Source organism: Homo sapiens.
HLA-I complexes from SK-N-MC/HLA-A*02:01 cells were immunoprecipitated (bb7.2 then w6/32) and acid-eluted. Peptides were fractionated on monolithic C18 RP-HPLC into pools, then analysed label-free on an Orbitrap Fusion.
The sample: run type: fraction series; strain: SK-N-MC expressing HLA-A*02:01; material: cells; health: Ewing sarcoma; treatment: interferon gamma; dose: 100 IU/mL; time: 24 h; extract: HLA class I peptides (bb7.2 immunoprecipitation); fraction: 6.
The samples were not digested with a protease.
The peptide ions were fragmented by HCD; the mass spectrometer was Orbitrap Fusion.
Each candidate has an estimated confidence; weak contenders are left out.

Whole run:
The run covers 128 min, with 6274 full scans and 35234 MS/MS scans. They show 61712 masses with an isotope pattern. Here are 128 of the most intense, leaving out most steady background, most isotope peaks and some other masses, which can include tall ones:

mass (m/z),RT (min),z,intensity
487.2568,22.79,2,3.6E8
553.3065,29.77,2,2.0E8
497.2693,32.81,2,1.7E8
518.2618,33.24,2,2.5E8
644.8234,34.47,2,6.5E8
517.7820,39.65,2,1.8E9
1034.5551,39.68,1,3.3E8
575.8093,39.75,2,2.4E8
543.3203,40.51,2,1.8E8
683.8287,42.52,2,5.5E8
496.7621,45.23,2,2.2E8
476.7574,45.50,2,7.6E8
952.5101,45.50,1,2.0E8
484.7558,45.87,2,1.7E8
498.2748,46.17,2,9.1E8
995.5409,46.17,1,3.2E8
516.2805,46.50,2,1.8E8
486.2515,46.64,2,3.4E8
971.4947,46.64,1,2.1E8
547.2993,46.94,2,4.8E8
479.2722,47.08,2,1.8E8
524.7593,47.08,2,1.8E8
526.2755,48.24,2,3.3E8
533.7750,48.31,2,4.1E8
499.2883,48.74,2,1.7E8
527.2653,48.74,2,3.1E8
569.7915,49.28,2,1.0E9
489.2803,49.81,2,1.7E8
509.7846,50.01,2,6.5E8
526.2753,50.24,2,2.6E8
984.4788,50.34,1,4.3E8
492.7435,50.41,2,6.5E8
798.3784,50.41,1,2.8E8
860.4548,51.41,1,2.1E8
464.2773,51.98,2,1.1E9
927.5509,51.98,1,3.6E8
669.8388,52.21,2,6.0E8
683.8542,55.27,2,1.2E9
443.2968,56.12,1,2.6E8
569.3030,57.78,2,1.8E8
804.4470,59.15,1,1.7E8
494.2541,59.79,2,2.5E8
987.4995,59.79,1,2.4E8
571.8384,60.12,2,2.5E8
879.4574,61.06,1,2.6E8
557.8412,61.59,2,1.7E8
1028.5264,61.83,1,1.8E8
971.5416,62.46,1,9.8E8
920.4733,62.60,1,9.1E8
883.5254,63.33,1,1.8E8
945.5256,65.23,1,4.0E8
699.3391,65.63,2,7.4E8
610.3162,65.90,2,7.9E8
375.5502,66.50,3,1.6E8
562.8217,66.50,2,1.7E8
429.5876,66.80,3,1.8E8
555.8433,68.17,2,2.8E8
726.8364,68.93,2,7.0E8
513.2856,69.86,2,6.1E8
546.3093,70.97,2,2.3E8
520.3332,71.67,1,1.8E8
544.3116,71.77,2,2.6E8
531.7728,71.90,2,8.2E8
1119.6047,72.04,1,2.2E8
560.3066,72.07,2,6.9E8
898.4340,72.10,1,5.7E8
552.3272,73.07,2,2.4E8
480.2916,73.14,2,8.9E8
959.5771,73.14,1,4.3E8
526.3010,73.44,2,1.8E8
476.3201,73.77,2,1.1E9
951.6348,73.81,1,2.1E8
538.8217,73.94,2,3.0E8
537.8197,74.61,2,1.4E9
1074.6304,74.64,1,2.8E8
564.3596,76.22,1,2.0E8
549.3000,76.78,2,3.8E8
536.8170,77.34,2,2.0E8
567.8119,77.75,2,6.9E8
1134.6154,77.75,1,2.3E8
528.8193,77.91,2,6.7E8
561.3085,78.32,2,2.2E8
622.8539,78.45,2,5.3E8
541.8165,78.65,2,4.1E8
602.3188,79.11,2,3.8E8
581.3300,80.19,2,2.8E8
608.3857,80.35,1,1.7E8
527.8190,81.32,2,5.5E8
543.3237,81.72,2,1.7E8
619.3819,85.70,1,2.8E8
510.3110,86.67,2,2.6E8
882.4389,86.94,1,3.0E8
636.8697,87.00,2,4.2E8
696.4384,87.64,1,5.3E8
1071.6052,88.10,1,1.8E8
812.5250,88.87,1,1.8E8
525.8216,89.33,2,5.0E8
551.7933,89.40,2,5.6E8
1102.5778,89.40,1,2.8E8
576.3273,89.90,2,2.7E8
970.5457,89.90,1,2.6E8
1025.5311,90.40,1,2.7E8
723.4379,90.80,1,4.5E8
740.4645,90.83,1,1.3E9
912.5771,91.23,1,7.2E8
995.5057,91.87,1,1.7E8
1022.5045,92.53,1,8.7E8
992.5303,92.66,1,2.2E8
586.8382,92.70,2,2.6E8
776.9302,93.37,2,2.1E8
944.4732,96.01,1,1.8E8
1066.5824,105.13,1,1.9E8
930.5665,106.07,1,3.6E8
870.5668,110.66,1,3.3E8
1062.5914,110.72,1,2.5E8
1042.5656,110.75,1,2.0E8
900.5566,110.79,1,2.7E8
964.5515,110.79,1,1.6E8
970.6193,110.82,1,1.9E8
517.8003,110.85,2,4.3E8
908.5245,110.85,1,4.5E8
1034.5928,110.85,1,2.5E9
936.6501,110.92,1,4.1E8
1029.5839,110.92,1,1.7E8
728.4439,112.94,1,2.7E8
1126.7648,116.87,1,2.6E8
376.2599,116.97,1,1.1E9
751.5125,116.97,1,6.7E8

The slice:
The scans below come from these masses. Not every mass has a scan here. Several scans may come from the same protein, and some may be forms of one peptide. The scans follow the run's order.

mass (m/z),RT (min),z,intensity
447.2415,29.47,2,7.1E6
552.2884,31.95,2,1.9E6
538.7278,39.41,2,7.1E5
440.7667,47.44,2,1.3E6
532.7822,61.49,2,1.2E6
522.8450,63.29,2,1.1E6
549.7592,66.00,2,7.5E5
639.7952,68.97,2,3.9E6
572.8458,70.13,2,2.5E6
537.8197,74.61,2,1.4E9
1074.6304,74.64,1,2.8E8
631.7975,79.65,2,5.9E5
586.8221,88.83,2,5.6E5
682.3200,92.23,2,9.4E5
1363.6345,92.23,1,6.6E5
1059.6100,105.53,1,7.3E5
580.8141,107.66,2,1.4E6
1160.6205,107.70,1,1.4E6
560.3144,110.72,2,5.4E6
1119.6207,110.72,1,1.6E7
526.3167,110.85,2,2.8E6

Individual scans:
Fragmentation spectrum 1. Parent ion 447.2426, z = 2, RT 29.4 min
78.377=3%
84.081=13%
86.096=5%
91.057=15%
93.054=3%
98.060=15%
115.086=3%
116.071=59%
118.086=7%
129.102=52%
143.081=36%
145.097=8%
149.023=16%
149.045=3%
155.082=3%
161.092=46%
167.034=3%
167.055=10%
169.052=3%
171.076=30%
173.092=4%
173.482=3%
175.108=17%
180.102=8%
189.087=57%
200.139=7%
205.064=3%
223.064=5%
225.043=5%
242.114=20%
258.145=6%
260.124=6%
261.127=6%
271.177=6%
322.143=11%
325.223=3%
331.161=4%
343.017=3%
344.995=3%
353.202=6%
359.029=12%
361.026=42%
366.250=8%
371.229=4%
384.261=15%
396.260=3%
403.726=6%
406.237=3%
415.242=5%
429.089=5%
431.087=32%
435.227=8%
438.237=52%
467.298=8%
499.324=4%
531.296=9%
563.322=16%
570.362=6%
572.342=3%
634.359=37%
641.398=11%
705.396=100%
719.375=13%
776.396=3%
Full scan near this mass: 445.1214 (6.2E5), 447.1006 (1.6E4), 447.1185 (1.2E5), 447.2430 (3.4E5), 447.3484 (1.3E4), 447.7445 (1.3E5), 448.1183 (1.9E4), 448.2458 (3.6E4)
Possible peptides:
  STAAKIM(ox)GV (confidence 0.99)
Fragment matches: imm. K-NH3 84.081, imm. L/I 86.096, int(AA-CO) 115.086, y1 118.086, int(AA) 143.081, int(TA-CO) 145.097, int(TA-H2O) 155.082, a2 161.092, b2-H2O 171.076, int(TA) 173.092, y2 175.108, b2 189.087, int(AK) 200.139, int(M(ox)G) 205.064, b3-H2O 242.114, y3-CH4SO 258.145, b3 260.124, int(IM(ox)) 261.127, int(AAK) 271.177, y3 322.143, b4 331.161, y7^2 353.202, y4-CH4SO 371.229, int(AAKI) 384.261, y8^2 403.726, prec-CH4SO^2 415.242, y4 435.227, prec-H2O^2 438.237, y5-CH4SO 499.324, y5 563.322, y6-CH4SO 570.362, b6 572.342, y6 634.359, y7-CH4SO 641.398, y7 705.396, b7 719.375, b8 776.396

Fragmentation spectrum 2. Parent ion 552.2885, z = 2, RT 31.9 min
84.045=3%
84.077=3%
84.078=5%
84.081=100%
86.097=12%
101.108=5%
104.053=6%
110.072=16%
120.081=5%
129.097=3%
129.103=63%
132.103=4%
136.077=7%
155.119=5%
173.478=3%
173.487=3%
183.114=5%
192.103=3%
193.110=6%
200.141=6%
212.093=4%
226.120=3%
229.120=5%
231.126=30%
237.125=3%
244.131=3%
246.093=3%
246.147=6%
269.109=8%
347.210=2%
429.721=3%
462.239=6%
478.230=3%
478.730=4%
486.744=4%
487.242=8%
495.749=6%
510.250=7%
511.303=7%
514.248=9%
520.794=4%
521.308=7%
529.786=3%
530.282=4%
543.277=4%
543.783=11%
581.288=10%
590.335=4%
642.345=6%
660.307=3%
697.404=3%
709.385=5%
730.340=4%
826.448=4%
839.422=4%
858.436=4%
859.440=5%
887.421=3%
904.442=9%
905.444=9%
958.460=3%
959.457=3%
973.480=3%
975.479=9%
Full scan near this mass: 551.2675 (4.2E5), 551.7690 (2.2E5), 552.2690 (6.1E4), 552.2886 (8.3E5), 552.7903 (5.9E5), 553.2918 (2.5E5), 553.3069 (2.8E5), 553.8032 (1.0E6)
Possible peptides:
  KAFDKHMNL (confidence 0.99)
Fragment matches: imm. K-NH3 84.081, imm. L/I 86.097, a1 101.108, imm. M 104.053, imm. H 110.072, imm. F 120.081, y1 132.103, b2-NH3 183.114, b2 200.141, y2-NH3 229.120, y2 246.147, b3 347.210, b7^2 429.721, b4 462.239, b8-NH3^2 478.230, b8^2 486.744, y4 514.248, prec-NH3^2 543.783, b5 590.335, y5 642.345, b6-H2O 709.385, b7 858.436, b7 iso1 859.440, y7-NH3 887.421, y7 904.442, y7 iso1 905.444, y8-NH3 958.460, y8-NH3 iso1 959.457, y8 975.479

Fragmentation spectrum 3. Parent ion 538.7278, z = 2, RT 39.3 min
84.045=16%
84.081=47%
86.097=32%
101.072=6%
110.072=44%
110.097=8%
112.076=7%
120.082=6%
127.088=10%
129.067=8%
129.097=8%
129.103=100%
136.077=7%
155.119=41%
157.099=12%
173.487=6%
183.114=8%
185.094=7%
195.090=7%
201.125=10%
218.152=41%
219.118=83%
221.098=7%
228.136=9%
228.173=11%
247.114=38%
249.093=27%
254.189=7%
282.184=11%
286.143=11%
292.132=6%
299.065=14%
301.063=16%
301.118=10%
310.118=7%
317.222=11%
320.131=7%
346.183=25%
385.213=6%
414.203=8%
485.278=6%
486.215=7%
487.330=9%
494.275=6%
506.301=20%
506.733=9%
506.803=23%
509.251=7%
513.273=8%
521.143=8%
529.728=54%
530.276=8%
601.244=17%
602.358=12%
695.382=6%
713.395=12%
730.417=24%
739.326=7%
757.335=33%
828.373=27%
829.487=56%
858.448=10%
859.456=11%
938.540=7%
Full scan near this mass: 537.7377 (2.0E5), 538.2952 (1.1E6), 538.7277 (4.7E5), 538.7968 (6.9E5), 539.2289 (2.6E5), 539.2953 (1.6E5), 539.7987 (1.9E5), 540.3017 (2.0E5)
Possible peptides:
  M(ox)TAGVDGHSW (confidence 0.99)
Fragment matches: imm. H 110.072, b2-CH4SO 185.094, a2 221.098, int(AGV) 228.136, b2 249.093, y2 292.132, int(DGH) 310.118, b3 320.131, y4 486.215, prec-CH4SO^2 506.733, prec-H2O^2 529.728, y5 601.244, y7-H2O 739.326, y7 757.335, y8 828.373
Likely co-fragmented peptide: M(ox)VVQDGIVKA/2 at m/z 538.30, with y2 218.152, b2 247.114, y3 317.222, b3 346.183, y5 487.330, y6 602.358, y7 730.417, y8 829.487, b8 858.448

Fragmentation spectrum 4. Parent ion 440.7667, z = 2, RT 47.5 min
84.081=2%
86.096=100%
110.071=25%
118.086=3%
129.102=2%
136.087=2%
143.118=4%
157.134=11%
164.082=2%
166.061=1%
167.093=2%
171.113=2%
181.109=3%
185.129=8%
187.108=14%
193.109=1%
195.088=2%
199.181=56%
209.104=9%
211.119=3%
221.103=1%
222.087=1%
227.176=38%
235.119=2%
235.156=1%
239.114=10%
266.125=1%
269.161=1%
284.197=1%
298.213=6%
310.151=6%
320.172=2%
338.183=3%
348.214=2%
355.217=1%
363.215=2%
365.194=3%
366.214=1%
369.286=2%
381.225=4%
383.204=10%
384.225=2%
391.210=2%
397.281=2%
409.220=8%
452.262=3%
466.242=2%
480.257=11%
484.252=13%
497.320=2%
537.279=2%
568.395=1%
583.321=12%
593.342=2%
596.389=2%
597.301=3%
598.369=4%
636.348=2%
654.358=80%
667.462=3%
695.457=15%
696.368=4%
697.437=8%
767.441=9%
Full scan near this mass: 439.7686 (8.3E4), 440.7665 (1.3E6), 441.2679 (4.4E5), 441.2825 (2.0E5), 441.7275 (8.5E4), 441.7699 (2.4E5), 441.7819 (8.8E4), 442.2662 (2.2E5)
Possible peptides:
  LLAVTHAGV (confidence 0.99)
Fragment matches: imm. L/I 86.096, imm. H 110.071, y1 118.086, int(AV-CO) 143.118, int(AV) 171.113, int(HA-CO) 181.109, a2 199.181, int(HA) 209.104, int(TH-CO) 211.119, int(TH-H2O) 221.103, b2 227.176, int(TH) 239.114, int(HAG) 266.125, b3 298.213, int(THA) 310.151, int(VTH-H2O) 320.172, int(VTH) 338.183, y4-H2O 365.194, a4 369.286, y4 383.204, y8^2 384.225, b4 397.281, int(AVTH) 409.220, y5-H2O 466.242, y5 484.252, y6 583.321, y7-H2O 636.348, y7 654.358, y8 767.441
Likely co-fragmented peptide: ALVGSSPHL/2 at m/z 440.75, with b2 185.129, y2 269.161, b3 284.197, y3 366.214, y6 597.301, y7 696.368

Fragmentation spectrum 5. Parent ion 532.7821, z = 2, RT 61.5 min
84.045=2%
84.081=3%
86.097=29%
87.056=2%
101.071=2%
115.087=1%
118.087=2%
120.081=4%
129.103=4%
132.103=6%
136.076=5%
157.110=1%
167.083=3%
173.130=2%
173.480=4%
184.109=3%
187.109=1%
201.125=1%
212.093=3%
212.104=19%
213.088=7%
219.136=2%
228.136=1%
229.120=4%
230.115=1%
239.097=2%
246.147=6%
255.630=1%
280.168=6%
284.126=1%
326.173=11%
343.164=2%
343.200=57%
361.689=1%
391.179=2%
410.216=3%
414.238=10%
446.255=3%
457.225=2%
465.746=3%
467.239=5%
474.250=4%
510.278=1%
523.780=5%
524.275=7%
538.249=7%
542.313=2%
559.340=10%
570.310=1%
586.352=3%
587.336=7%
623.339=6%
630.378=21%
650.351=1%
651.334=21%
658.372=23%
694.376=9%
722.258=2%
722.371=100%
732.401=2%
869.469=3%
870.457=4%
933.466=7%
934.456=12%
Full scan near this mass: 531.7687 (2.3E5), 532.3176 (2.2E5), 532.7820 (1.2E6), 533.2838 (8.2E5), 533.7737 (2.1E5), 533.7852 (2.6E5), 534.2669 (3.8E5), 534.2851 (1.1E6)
Possible peptides:
  RM(ox)SFIAPNL (confidence 0.99)
Fragment matches: imm. L/I 86.097, imm. N 87.056, imm. F 120.081, y1 132.103, int(PN-CO) 184.109, int(PN) 212.104, y2-H2O 228.136, y2-NH3 229.120, y2 246.147, b5^2 326.173, y3 343.200, b6^2 361.689, b3 391.179, b7^2 410.216, y4 414.238, b8^2 467.239, b4-CH4SO 474.250, prec-H2O^2 523.780, prec-NH3^2 524.275, b4 538.249, b5-CH4SO 587.336, a5 623.339, b5 651.334, b6-CH4SO 658.372, a6 694.376, b6 722.371, b8-CH4SO 869.469, b8 933.466

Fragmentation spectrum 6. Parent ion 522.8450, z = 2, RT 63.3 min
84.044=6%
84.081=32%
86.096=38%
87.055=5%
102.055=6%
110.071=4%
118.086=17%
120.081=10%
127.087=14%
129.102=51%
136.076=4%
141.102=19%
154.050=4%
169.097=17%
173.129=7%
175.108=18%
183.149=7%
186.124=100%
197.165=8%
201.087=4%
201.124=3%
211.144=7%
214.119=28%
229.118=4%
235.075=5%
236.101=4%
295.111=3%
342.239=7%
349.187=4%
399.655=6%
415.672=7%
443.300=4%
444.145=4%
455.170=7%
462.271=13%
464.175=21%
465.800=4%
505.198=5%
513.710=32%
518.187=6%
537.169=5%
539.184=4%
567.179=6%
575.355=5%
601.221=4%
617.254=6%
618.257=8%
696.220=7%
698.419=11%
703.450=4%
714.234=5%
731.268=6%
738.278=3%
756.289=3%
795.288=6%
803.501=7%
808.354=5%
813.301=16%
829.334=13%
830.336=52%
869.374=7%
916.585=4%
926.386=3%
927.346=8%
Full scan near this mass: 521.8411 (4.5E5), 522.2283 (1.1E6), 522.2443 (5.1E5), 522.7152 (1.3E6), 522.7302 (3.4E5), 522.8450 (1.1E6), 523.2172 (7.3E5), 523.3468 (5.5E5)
Possible peptides:
  KIYGKLPLI (confidence 0.90)
Fragment matches: imm. K-NH3 84.081, imm. L/I 86.096, imm. Y 136.076, y3 342.239, b4 462.271, b6 703.450, y7 803.501, y8 916.585

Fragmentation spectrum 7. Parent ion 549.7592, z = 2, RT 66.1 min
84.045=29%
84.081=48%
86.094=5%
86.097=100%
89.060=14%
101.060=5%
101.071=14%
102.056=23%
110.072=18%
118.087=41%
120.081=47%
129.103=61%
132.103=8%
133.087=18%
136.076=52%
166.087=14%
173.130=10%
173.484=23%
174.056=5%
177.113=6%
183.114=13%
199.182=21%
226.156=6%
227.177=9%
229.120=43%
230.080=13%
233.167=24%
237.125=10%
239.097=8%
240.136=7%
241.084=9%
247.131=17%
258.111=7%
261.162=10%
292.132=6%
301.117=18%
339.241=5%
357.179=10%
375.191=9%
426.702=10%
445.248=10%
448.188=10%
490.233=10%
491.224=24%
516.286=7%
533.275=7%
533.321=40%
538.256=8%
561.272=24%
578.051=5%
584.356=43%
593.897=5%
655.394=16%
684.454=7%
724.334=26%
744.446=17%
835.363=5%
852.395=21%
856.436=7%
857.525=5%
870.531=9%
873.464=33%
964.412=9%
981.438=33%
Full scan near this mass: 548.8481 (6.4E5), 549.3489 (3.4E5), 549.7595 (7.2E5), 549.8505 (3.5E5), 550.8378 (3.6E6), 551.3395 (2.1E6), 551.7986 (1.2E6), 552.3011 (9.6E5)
Possible peptides:
  FINDAYQEV (confidence 0.99)
Fragment matches: imm. E-H2O 84.045, imm. L/I 86.097, imm. Q 101.071, imm. E 102.056, y1 118.087, imm. F 120.081, imm. Y 136.076, y2-H2O 229.120, int(ND) 230.080, a2 233.167, y2 247.131, int(QE) 258.111, b2 261.162, int(YQ) 292.132, int(NDA) 301.117, y3-H2O 357.179, y3 375.191, b4 490.233, a5 533.275, y4 538.256, b5 561.272, b6 724.334, b7-NH3 835.363, b7 852.395, b8-NH3 964.412, b8 981.438

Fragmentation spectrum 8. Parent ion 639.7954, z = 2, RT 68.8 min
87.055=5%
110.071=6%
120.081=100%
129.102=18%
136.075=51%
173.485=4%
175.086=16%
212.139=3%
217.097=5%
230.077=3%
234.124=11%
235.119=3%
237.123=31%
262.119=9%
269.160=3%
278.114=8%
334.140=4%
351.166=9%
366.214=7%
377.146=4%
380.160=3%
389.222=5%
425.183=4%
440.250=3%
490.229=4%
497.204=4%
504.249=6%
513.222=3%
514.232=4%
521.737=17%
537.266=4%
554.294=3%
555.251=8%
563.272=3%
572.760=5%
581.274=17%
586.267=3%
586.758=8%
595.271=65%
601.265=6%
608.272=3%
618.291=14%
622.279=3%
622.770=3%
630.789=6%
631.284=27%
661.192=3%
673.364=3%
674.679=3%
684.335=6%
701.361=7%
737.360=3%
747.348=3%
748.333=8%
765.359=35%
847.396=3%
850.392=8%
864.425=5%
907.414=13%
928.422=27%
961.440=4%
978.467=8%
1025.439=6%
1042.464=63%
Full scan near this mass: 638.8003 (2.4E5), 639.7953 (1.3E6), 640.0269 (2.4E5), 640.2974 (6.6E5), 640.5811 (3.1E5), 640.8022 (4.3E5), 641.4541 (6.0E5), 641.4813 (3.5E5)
Possible peptides:
  KM(ox)LDNFYNFA (confidence 0.99)
Fragment matches: imm. N 87.055, imm. F 120.081, imm. Y 136.075, b2-CH4SO 212.139, int(DN) 230.077, int(NF-CO) 234.124, y2 237.123, int(NF) 262.119, int(YN) 278.114, y3-NH3 334.140, y3 351.166, int(DNF) 377.146, b3 389.222, int(NFY) 425.183, b4-CH4SO 440.250, int(LDNF) 490.229, y4-NH3 497.204, b4 504.249, b8-NH3^2 513.222, y4 514.232, b8^2 521.737, b5-CH4SO 554.294, b9-H2O^2 586.267, b9-NH3^2 586.758, b9^2 595.271, b5-NH3 601.265, b5 618.291, prec-H2O^2 630.789, prec-NH3^2 631.284, b6-CH4SO 701.361, a6 737.360, b6-H2O 747.348, b6-NH3 748.333, b6 765.359, b7-CH4SO 864.425, b7 928.422, b8-CH4SO 978.467, b8-NH3 1025.439, b8 1042.464

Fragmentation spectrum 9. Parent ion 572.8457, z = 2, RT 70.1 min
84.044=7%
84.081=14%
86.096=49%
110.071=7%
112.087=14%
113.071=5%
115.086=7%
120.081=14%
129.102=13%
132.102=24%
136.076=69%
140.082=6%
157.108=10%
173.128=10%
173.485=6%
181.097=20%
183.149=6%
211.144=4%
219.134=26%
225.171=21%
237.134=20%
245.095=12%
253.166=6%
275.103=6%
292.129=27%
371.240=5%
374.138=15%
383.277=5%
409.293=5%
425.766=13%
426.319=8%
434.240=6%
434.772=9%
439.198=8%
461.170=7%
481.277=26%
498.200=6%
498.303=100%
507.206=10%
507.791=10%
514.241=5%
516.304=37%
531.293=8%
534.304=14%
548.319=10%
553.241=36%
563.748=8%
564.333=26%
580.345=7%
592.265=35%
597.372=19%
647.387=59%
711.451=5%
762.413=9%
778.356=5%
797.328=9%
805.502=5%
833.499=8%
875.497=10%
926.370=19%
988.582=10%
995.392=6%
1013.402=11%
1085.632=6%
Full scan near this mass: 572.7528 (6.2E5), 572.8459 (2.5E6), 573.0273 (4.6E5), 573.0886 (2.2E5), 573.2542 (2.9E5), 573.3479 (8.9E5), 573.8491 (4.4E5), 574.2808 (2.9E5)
Possible peptides:
  RLLDVPRYL (confidence 0.99)
Fragment matches: imm. L/I 86.096, imm. R-NH3 112.087, y1 132.102, imm. Y 136.076, b2-NH3 253.166, b3 383.277, b7^2 425.766, y3-NH3 434.240, b4-NH3 481.277, b4 498.303, y4-NH3 531.293, y4 548.319, prec-NH3^2 564.333, b5-NH3 580.345, b5 597.372, y5 647.387, y6 762.413, b7-NH3 833.499, y7 875.497, y8 988.582
Likely co-fragmented peptide: YQFNPM(ox)ESI/2 at m/z 572.75, with y2 219.134, b2 292.129, b3 439.198, b4 553.241, y5 592.265, b6 797.328, b7 926.370, b8 1013.402

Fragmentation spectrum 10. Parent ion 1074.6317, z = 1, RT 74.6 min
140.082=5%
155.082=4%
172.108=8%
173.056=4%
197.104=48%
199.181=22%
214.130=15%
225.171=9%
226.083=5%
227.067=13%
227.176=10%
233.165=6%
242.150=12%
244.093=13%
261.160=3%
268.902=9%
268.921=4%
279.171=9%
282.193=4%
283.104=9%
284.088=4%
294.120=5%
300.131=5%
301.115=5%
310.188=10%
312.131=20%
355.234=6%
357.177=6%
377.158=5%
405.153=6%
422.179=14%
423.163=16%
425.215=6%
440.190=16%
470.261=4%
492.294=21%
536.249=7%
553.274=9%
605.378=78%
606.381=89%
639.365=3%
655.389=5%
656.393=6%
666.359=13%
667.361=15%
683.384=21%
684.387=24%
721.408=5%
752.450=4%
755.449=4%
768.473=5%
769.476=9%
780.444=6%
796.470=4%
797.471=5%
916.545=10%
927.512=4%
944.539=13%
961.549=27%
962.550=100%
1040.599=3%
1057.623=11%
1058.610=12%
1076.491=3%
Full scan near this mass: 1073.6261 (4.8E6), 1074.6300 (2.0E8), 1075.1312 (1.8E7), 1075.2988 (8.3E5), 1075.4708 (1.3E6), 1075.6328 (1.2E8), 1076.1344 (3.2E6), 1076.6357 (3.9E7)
Possible peptides:
  ILQDGRIFI (confidence 0.99)
Fragment matches: a2 199.181, b2 227.176, y2-H2O 261.160, y2 279.171, int(QDG) 301.115, b3 355.234, int(LQD) 357.177, b4 470.261, y5 605.378, a6 655.389, b6-NH3 666.359, b6 683.384, a7 768.473, b7 796.470, y8 961.549

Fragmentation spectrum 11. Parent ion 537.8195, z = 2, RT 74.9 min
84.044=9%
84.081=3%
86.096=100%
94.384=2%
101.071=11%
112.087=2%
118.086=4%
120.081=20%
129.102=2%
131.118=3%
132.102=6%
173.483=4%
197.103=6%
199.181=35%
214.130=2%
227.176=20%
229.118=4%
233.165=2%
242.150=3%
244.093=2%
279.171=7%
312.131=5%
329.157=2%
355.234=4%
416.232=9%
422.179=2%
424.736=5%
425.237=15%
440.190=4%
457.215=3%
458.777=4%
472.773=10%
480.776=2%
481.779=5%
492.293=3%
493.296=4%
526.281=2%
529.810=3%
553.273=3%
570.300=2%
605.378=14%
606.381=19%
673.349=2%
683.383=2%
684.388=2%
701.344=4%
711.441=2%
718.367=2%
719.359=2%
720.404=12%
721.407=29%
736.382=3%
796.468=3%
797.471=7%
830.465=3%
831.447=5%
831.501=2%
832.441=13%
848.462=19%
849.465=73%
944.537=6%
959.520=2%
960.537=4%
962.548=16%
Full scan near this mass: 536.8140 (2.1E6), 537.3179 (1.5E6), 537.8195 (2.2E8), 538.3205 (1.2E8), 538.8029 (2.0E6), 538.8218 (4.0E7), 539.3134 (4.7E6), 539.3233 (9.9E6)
The same neutral mass as scan 10, at another charge and at about the same time. Recurring here: that scan's b2, b3, b6, b7, y2 and y5.
Possible peptides:
  ILQDGRIFI (confidence 0.99)
Fragment matches: imm. Q-NH3 84.044, imm. L/I 86.096, imm. Q 101.071, imm. R-NH3 112.087, imm. F 120.081, y1 132.102, a2 199.181, int(GR) 214.130, b2 227.176, int(LQ) 242.150, int(QD) 244.093, y2 279.171, int(DGR) 329.157, b3 355.234, y7^2 424.736, int(QDGR) 457.215, y5 605.378, b6 683.383, y6 720.404, b7 796.468, y7 848.462

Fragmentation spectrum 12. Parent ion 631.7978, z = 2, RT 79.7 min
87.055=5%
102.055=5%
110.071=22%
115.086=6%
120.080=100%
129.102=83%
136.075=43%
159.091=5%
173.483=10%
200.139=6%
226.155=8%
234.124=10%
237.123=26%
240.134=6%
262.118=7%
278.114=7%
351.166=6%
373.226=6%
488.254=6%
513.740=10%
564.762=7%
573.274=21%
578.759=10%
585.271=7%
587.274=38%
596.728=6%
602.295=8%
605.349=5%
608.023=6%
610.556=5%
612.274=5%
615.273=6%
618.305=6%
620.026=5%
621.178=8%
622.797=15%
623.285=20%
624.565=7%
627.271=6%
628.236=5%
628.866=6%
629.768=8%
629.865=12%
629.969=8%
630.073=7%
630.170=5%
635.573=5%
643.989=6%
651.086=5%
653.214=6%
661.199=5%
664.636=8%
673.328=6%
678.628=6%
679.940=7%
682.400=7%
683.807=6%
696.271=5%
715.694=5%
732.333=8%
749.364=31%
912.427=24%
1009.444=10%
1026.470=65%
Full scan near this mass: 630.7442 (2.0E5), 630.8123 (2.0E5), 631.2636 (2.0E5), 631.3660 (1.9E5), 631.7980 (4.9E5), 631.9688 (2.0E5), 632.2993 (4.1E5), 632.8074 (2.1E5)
Against scan 8, the neutral mass is about 16.00 Da lighter. Shared peaks include that scan's y2 and y3. Moved by the same mass: that scan's b3 to 373.226, b4 to 488.254, b5 to 602.295, b6 to 749.364, b7 to 912.427.
Possible peptides:
  KMLDNFYNFA (confidence 0.99)
Fragment matches: imm. N 87.055, imm. F 120.080, imm. Y 136.075, int(NF-CO) 234.124, y2 237.123, int(NF) 262.118, int(YN) 278.114, y3 351.166, b3 373.226, b4 488.254, b8^2 513.740, b9-NH3^2 578.759, b5-NH3 585.271, b9^2 587.274, b5 602.295, prec-H2O^2 622.797, prec-NH3^2 623.285, b6-NH3 732.333, b6 749.364, b7 912.427, b8-NH3 1009.444, b8 1026.470

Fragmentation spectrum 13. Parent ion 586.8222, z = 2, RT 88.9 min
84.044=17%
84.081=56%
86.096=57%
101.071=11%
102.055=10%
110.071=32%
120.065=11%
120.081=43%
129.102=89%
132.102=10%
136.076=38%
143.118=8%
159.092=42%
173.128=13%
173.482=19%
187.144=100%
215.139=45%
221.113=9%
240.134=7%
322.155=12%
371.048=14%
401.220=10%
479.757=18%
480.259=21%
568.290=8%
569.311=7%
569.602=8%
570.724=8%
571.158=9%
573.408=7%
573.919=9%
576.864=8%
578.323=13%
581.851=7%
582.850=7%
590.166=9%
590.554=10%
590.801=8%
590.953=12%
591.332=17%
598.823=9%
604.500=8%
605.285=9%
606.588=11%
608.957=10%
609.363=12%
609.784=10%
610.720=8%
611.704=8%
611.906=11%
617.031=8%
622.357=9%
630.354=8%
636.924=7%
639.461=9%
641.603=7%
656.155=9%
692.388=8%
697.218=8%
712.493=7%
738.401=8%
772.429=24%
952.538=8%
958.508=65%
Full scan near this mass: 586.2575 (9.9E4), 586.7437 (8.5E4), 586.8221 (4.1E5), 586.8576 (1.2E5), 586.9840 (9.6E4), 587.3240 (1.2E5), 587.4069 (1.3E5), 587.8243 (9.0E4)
Possible peptides:
  TLWYKIFTT (confidence 0.99)
Fragment matches: imm. K-NH3 84.081, imm. L/I 86.096, y1-H2O 102.055, y1 120.065, imm. F 120.081, imm. Y 136.076, imm. W 159.092, a2 187.144, b2 215.139, y2 221.113, b3 401.220, y7^2 479.757, y7^2 iso1 480.259, int(LWYK) 591.332, y5 609.363, b5 692.388, y6 772.429, b7 952.538, y7 958.508

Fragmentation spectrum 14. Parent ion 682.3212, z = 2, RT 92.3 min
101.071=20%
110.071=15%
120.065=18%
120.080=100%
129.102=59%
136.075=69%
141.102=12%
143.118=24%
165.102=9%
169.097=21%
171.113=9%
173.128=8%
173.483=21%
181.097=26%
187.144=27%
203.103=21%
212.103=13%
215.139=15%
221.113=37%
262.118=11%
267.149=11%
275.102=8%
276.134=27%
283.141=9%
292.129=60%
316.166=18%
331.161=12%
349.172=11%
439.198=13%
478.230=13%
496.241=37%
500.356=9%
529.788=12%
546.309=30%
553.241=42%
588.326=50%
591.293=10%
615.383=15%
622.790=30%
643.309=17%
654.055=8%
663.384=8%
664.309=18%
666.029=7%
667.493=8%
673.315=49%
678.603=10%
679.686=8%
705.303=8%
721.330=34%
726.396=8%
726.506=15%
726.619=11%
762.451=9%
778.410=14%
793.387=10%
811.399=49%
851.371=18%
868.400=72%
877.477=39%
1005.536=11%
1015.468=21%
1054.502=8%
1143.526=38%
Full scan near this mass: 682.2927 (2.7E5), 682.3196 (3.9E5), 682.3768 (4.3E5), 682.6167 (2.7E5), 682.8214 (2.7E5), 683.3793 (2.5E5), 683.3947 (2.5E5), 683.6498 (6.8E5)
Possible peptides:
  YQFNPAFFQTT (confidence 0.99)
Fragment matches: imm. Q 101.071, y1 120.065, imm. F 120.080, imm. Y 136.075, int(PA-CO) 141.102, int(PA) 169.097, y2-H2O 203.103, int(NP) 212.103, y2 221.113, int(FN) 262.118, b2-NH3 275.102, int(QF) 276.134, int(NPA) 283.141, b2 292.129, int(PAF) 316.166, y3-H2O 331.161, y3 349.172, b3 439.198, y4-H2O 478.230, y4 496.241, b4 553.241, int(PAFFQ) 591.293, y5 643.309, prec-H2O^2 673.315, b6 721.330, y7-H2O 793.387, y7 811.399, b7-NH3 851.371, b7 868.400, b8 1015.468, y9-H2O 1054.502, b9 1143.526

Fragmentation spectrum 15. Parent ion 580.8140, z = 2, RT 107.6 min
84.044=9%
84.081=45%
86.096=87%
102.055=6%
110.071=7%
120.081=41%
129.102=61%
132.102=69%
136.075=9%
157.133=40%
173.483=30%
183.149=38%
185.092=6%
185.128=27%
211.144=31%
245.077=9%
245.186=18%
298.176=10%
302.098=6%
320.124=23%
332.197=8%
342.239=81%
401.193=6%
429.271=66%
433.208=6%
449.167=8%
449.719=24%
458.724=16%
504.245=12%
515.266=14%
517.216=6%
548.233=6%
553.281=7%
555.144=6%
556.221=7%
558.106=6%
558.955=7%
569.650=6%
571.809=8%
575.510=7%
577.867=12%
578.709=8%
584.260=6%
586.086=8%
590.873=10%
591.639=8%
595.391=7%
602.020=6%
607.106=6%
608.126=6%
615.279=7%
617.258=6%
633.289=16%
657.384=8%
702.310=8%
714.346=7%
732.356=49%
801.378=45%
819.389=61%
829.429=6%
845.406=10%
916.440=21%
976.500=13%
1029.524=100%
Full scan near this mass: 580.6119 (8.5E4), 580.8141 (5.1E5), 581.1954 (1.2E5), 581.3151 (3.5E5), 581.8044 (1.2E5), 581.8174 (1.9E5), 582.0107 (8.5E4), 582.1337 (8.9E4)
Possible peptides:
  ALFGDEVSPLL (confidence 0.99)
Fragment matches: imm. E-H2O 84.044, imm. L/I 86.096, imm. E 102.055, imm. F 120.081, y1 132.102, a2 157.133, int(PL-CO) 183.149, int(SP) 185.092, b2 185.128, int(PL) 211.144, int(DE) 245.077, y2 245.186, int(SPL) 298.176, int(GDE) 302.098, int(FGD) 320.124, b3 332.197, y3 342.239, y4 429.271, int(LFGD) 433.208, int(FGDE) 449.167, b5 504.245, prec-H2O^2 571.809, b6-H2O 615.279, b6 633.289, y6 657.384, b7-H2O 714.346, b7 732.356, b8-H2O 801.378, b8 819.389, y8 829.429, b9 916.440, y9 976.500, b10 1029.524

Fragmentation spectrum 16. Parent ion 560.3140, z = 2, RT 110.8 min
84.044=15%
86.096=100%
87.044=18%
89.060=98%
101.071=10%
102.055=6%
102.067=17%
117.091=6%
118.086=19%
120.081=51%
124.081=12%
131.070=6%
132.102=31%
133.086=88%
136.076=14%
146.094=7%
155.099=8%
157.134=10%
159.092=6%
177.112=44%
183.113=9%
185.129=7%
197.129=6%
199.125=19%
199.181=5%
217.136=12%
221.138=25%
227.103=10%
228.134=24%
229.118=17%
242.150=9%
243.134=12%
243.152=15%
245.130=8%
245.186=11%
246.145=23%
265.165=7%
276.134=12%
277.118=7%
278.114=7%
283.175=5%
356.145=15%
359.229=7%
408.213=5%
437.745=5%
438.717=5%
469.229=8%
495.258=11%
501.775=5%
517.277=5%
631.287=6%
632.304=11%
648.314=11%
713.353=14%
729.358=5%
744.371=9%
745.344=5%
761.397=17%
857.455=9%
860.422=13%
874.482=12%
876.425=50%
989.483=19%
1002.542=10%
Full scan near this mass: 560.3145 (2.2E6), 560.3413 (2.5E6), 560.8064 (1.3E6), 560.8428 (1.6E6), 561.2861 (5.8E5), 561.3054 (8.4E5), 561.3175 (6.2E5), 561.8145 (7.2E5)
Possible peptides:
  ALYNWLIQV (confidence 0.99)
Fragment matches: imm. Q-NH3 84.044, imm. L/I 86.096, imm. Q 101.071, y1 118.086, imm. Y 136.076, a2 157.134, imm. W 159.092, b2 185.129, y2-H2O 228.134, y2-NH3 229.118, y2 246.145, y3 359.229, b5-NH3 631.287, b5 648.314, b6-NH3 744.371, b6 761.397, b7-NH3 857.455, b7 874.482, b8 1002.542

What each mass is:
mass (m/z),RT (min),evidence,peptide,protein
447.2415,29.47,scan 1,STAAKIM(ox)GV,PRPF31
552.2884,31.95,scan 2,KAFDKHMNL,SNRPB (or a close relative)
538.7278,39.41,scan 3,M(ox)TAGVDGHSW,NUP155
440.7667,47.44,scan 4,LLAVTHAGV,NUP155
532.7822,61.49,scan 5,RM(ox)SFIAPNL,PRPF31
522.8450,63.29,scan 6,KIYGKLPLI,VPS13A
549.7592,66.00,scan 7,FINDAYQEV,VPS13A
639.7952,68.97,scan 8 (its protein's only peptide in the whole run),KM(ox)LDNFYNFA,HIKESHI (rests on one peptide)
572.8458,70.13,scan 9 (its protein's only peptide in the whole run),RLLDVPRYL,PTPRK (rests on one peptide)
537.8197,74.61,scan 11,ILQDGRIFI,SNRPB (or a close relative)
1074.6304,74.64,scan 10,ILQDGRIFI,SNRPB (or a close relative)
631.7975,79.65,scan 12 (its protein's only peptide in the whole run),KMLDNFYNFA,HIKESHI (rests on one peptide)
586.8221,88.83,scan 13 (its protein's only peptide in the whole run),TLWYKIFTT,TMEM248 (rests on one peptide)
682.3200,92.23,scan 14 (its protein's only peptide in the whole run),YQFNPAFFQTT,EIF3K (rests on one peptide)
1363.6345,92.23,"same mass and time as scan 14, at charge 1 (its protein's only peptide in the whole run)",YQFNPAFFQTT,EIF3K (rests on one peptide)
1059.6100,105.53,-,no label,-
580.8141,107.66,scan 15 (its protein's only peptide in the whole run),ALFGDEVSPLL,NELFB (rests on one peptide)
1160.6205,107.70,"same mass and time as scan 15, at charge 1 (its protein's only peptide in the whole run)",ALFGDEVSPLL,NELFB (rests on one peptide)
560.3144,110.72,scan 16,ALYNWLIQV,NUP155
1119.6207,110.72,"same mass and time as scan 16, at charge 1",ALYNWLIQV,NUP155
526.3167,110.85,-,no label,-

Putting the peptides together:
- Scans 1 and 5: 2 peptides of U4/U6 small nuclear ribonucleoprotein Prp31 (PRPF31, Q8WWY3). These scans cover residues 211-219 and 226-234 of its 499 residues.
- Scans 2, 10 and 11: 2 peptides of Small nuclear ribonucleoprotein-associated proteins B and B' (SNRPB, P14678). These scans cover residues 20-28 and 32-40 of its 240 residues. Each could also come from a close relative.
- Scans 3, 4 and 16: 3 peptides of Nuclear pore complex protein Nup155 (NUP155, O75694). These scans cover residues 358-366, 450-459 and 1038-1046 of its 1391 residues.
- Scans 6 and 7: 2 peptides of Intermembrane lipid transfer protein VPS13A (VPS13A, Q96RL7). These scans cover residues 765-773 and 1274-1282 of its 3174 residues.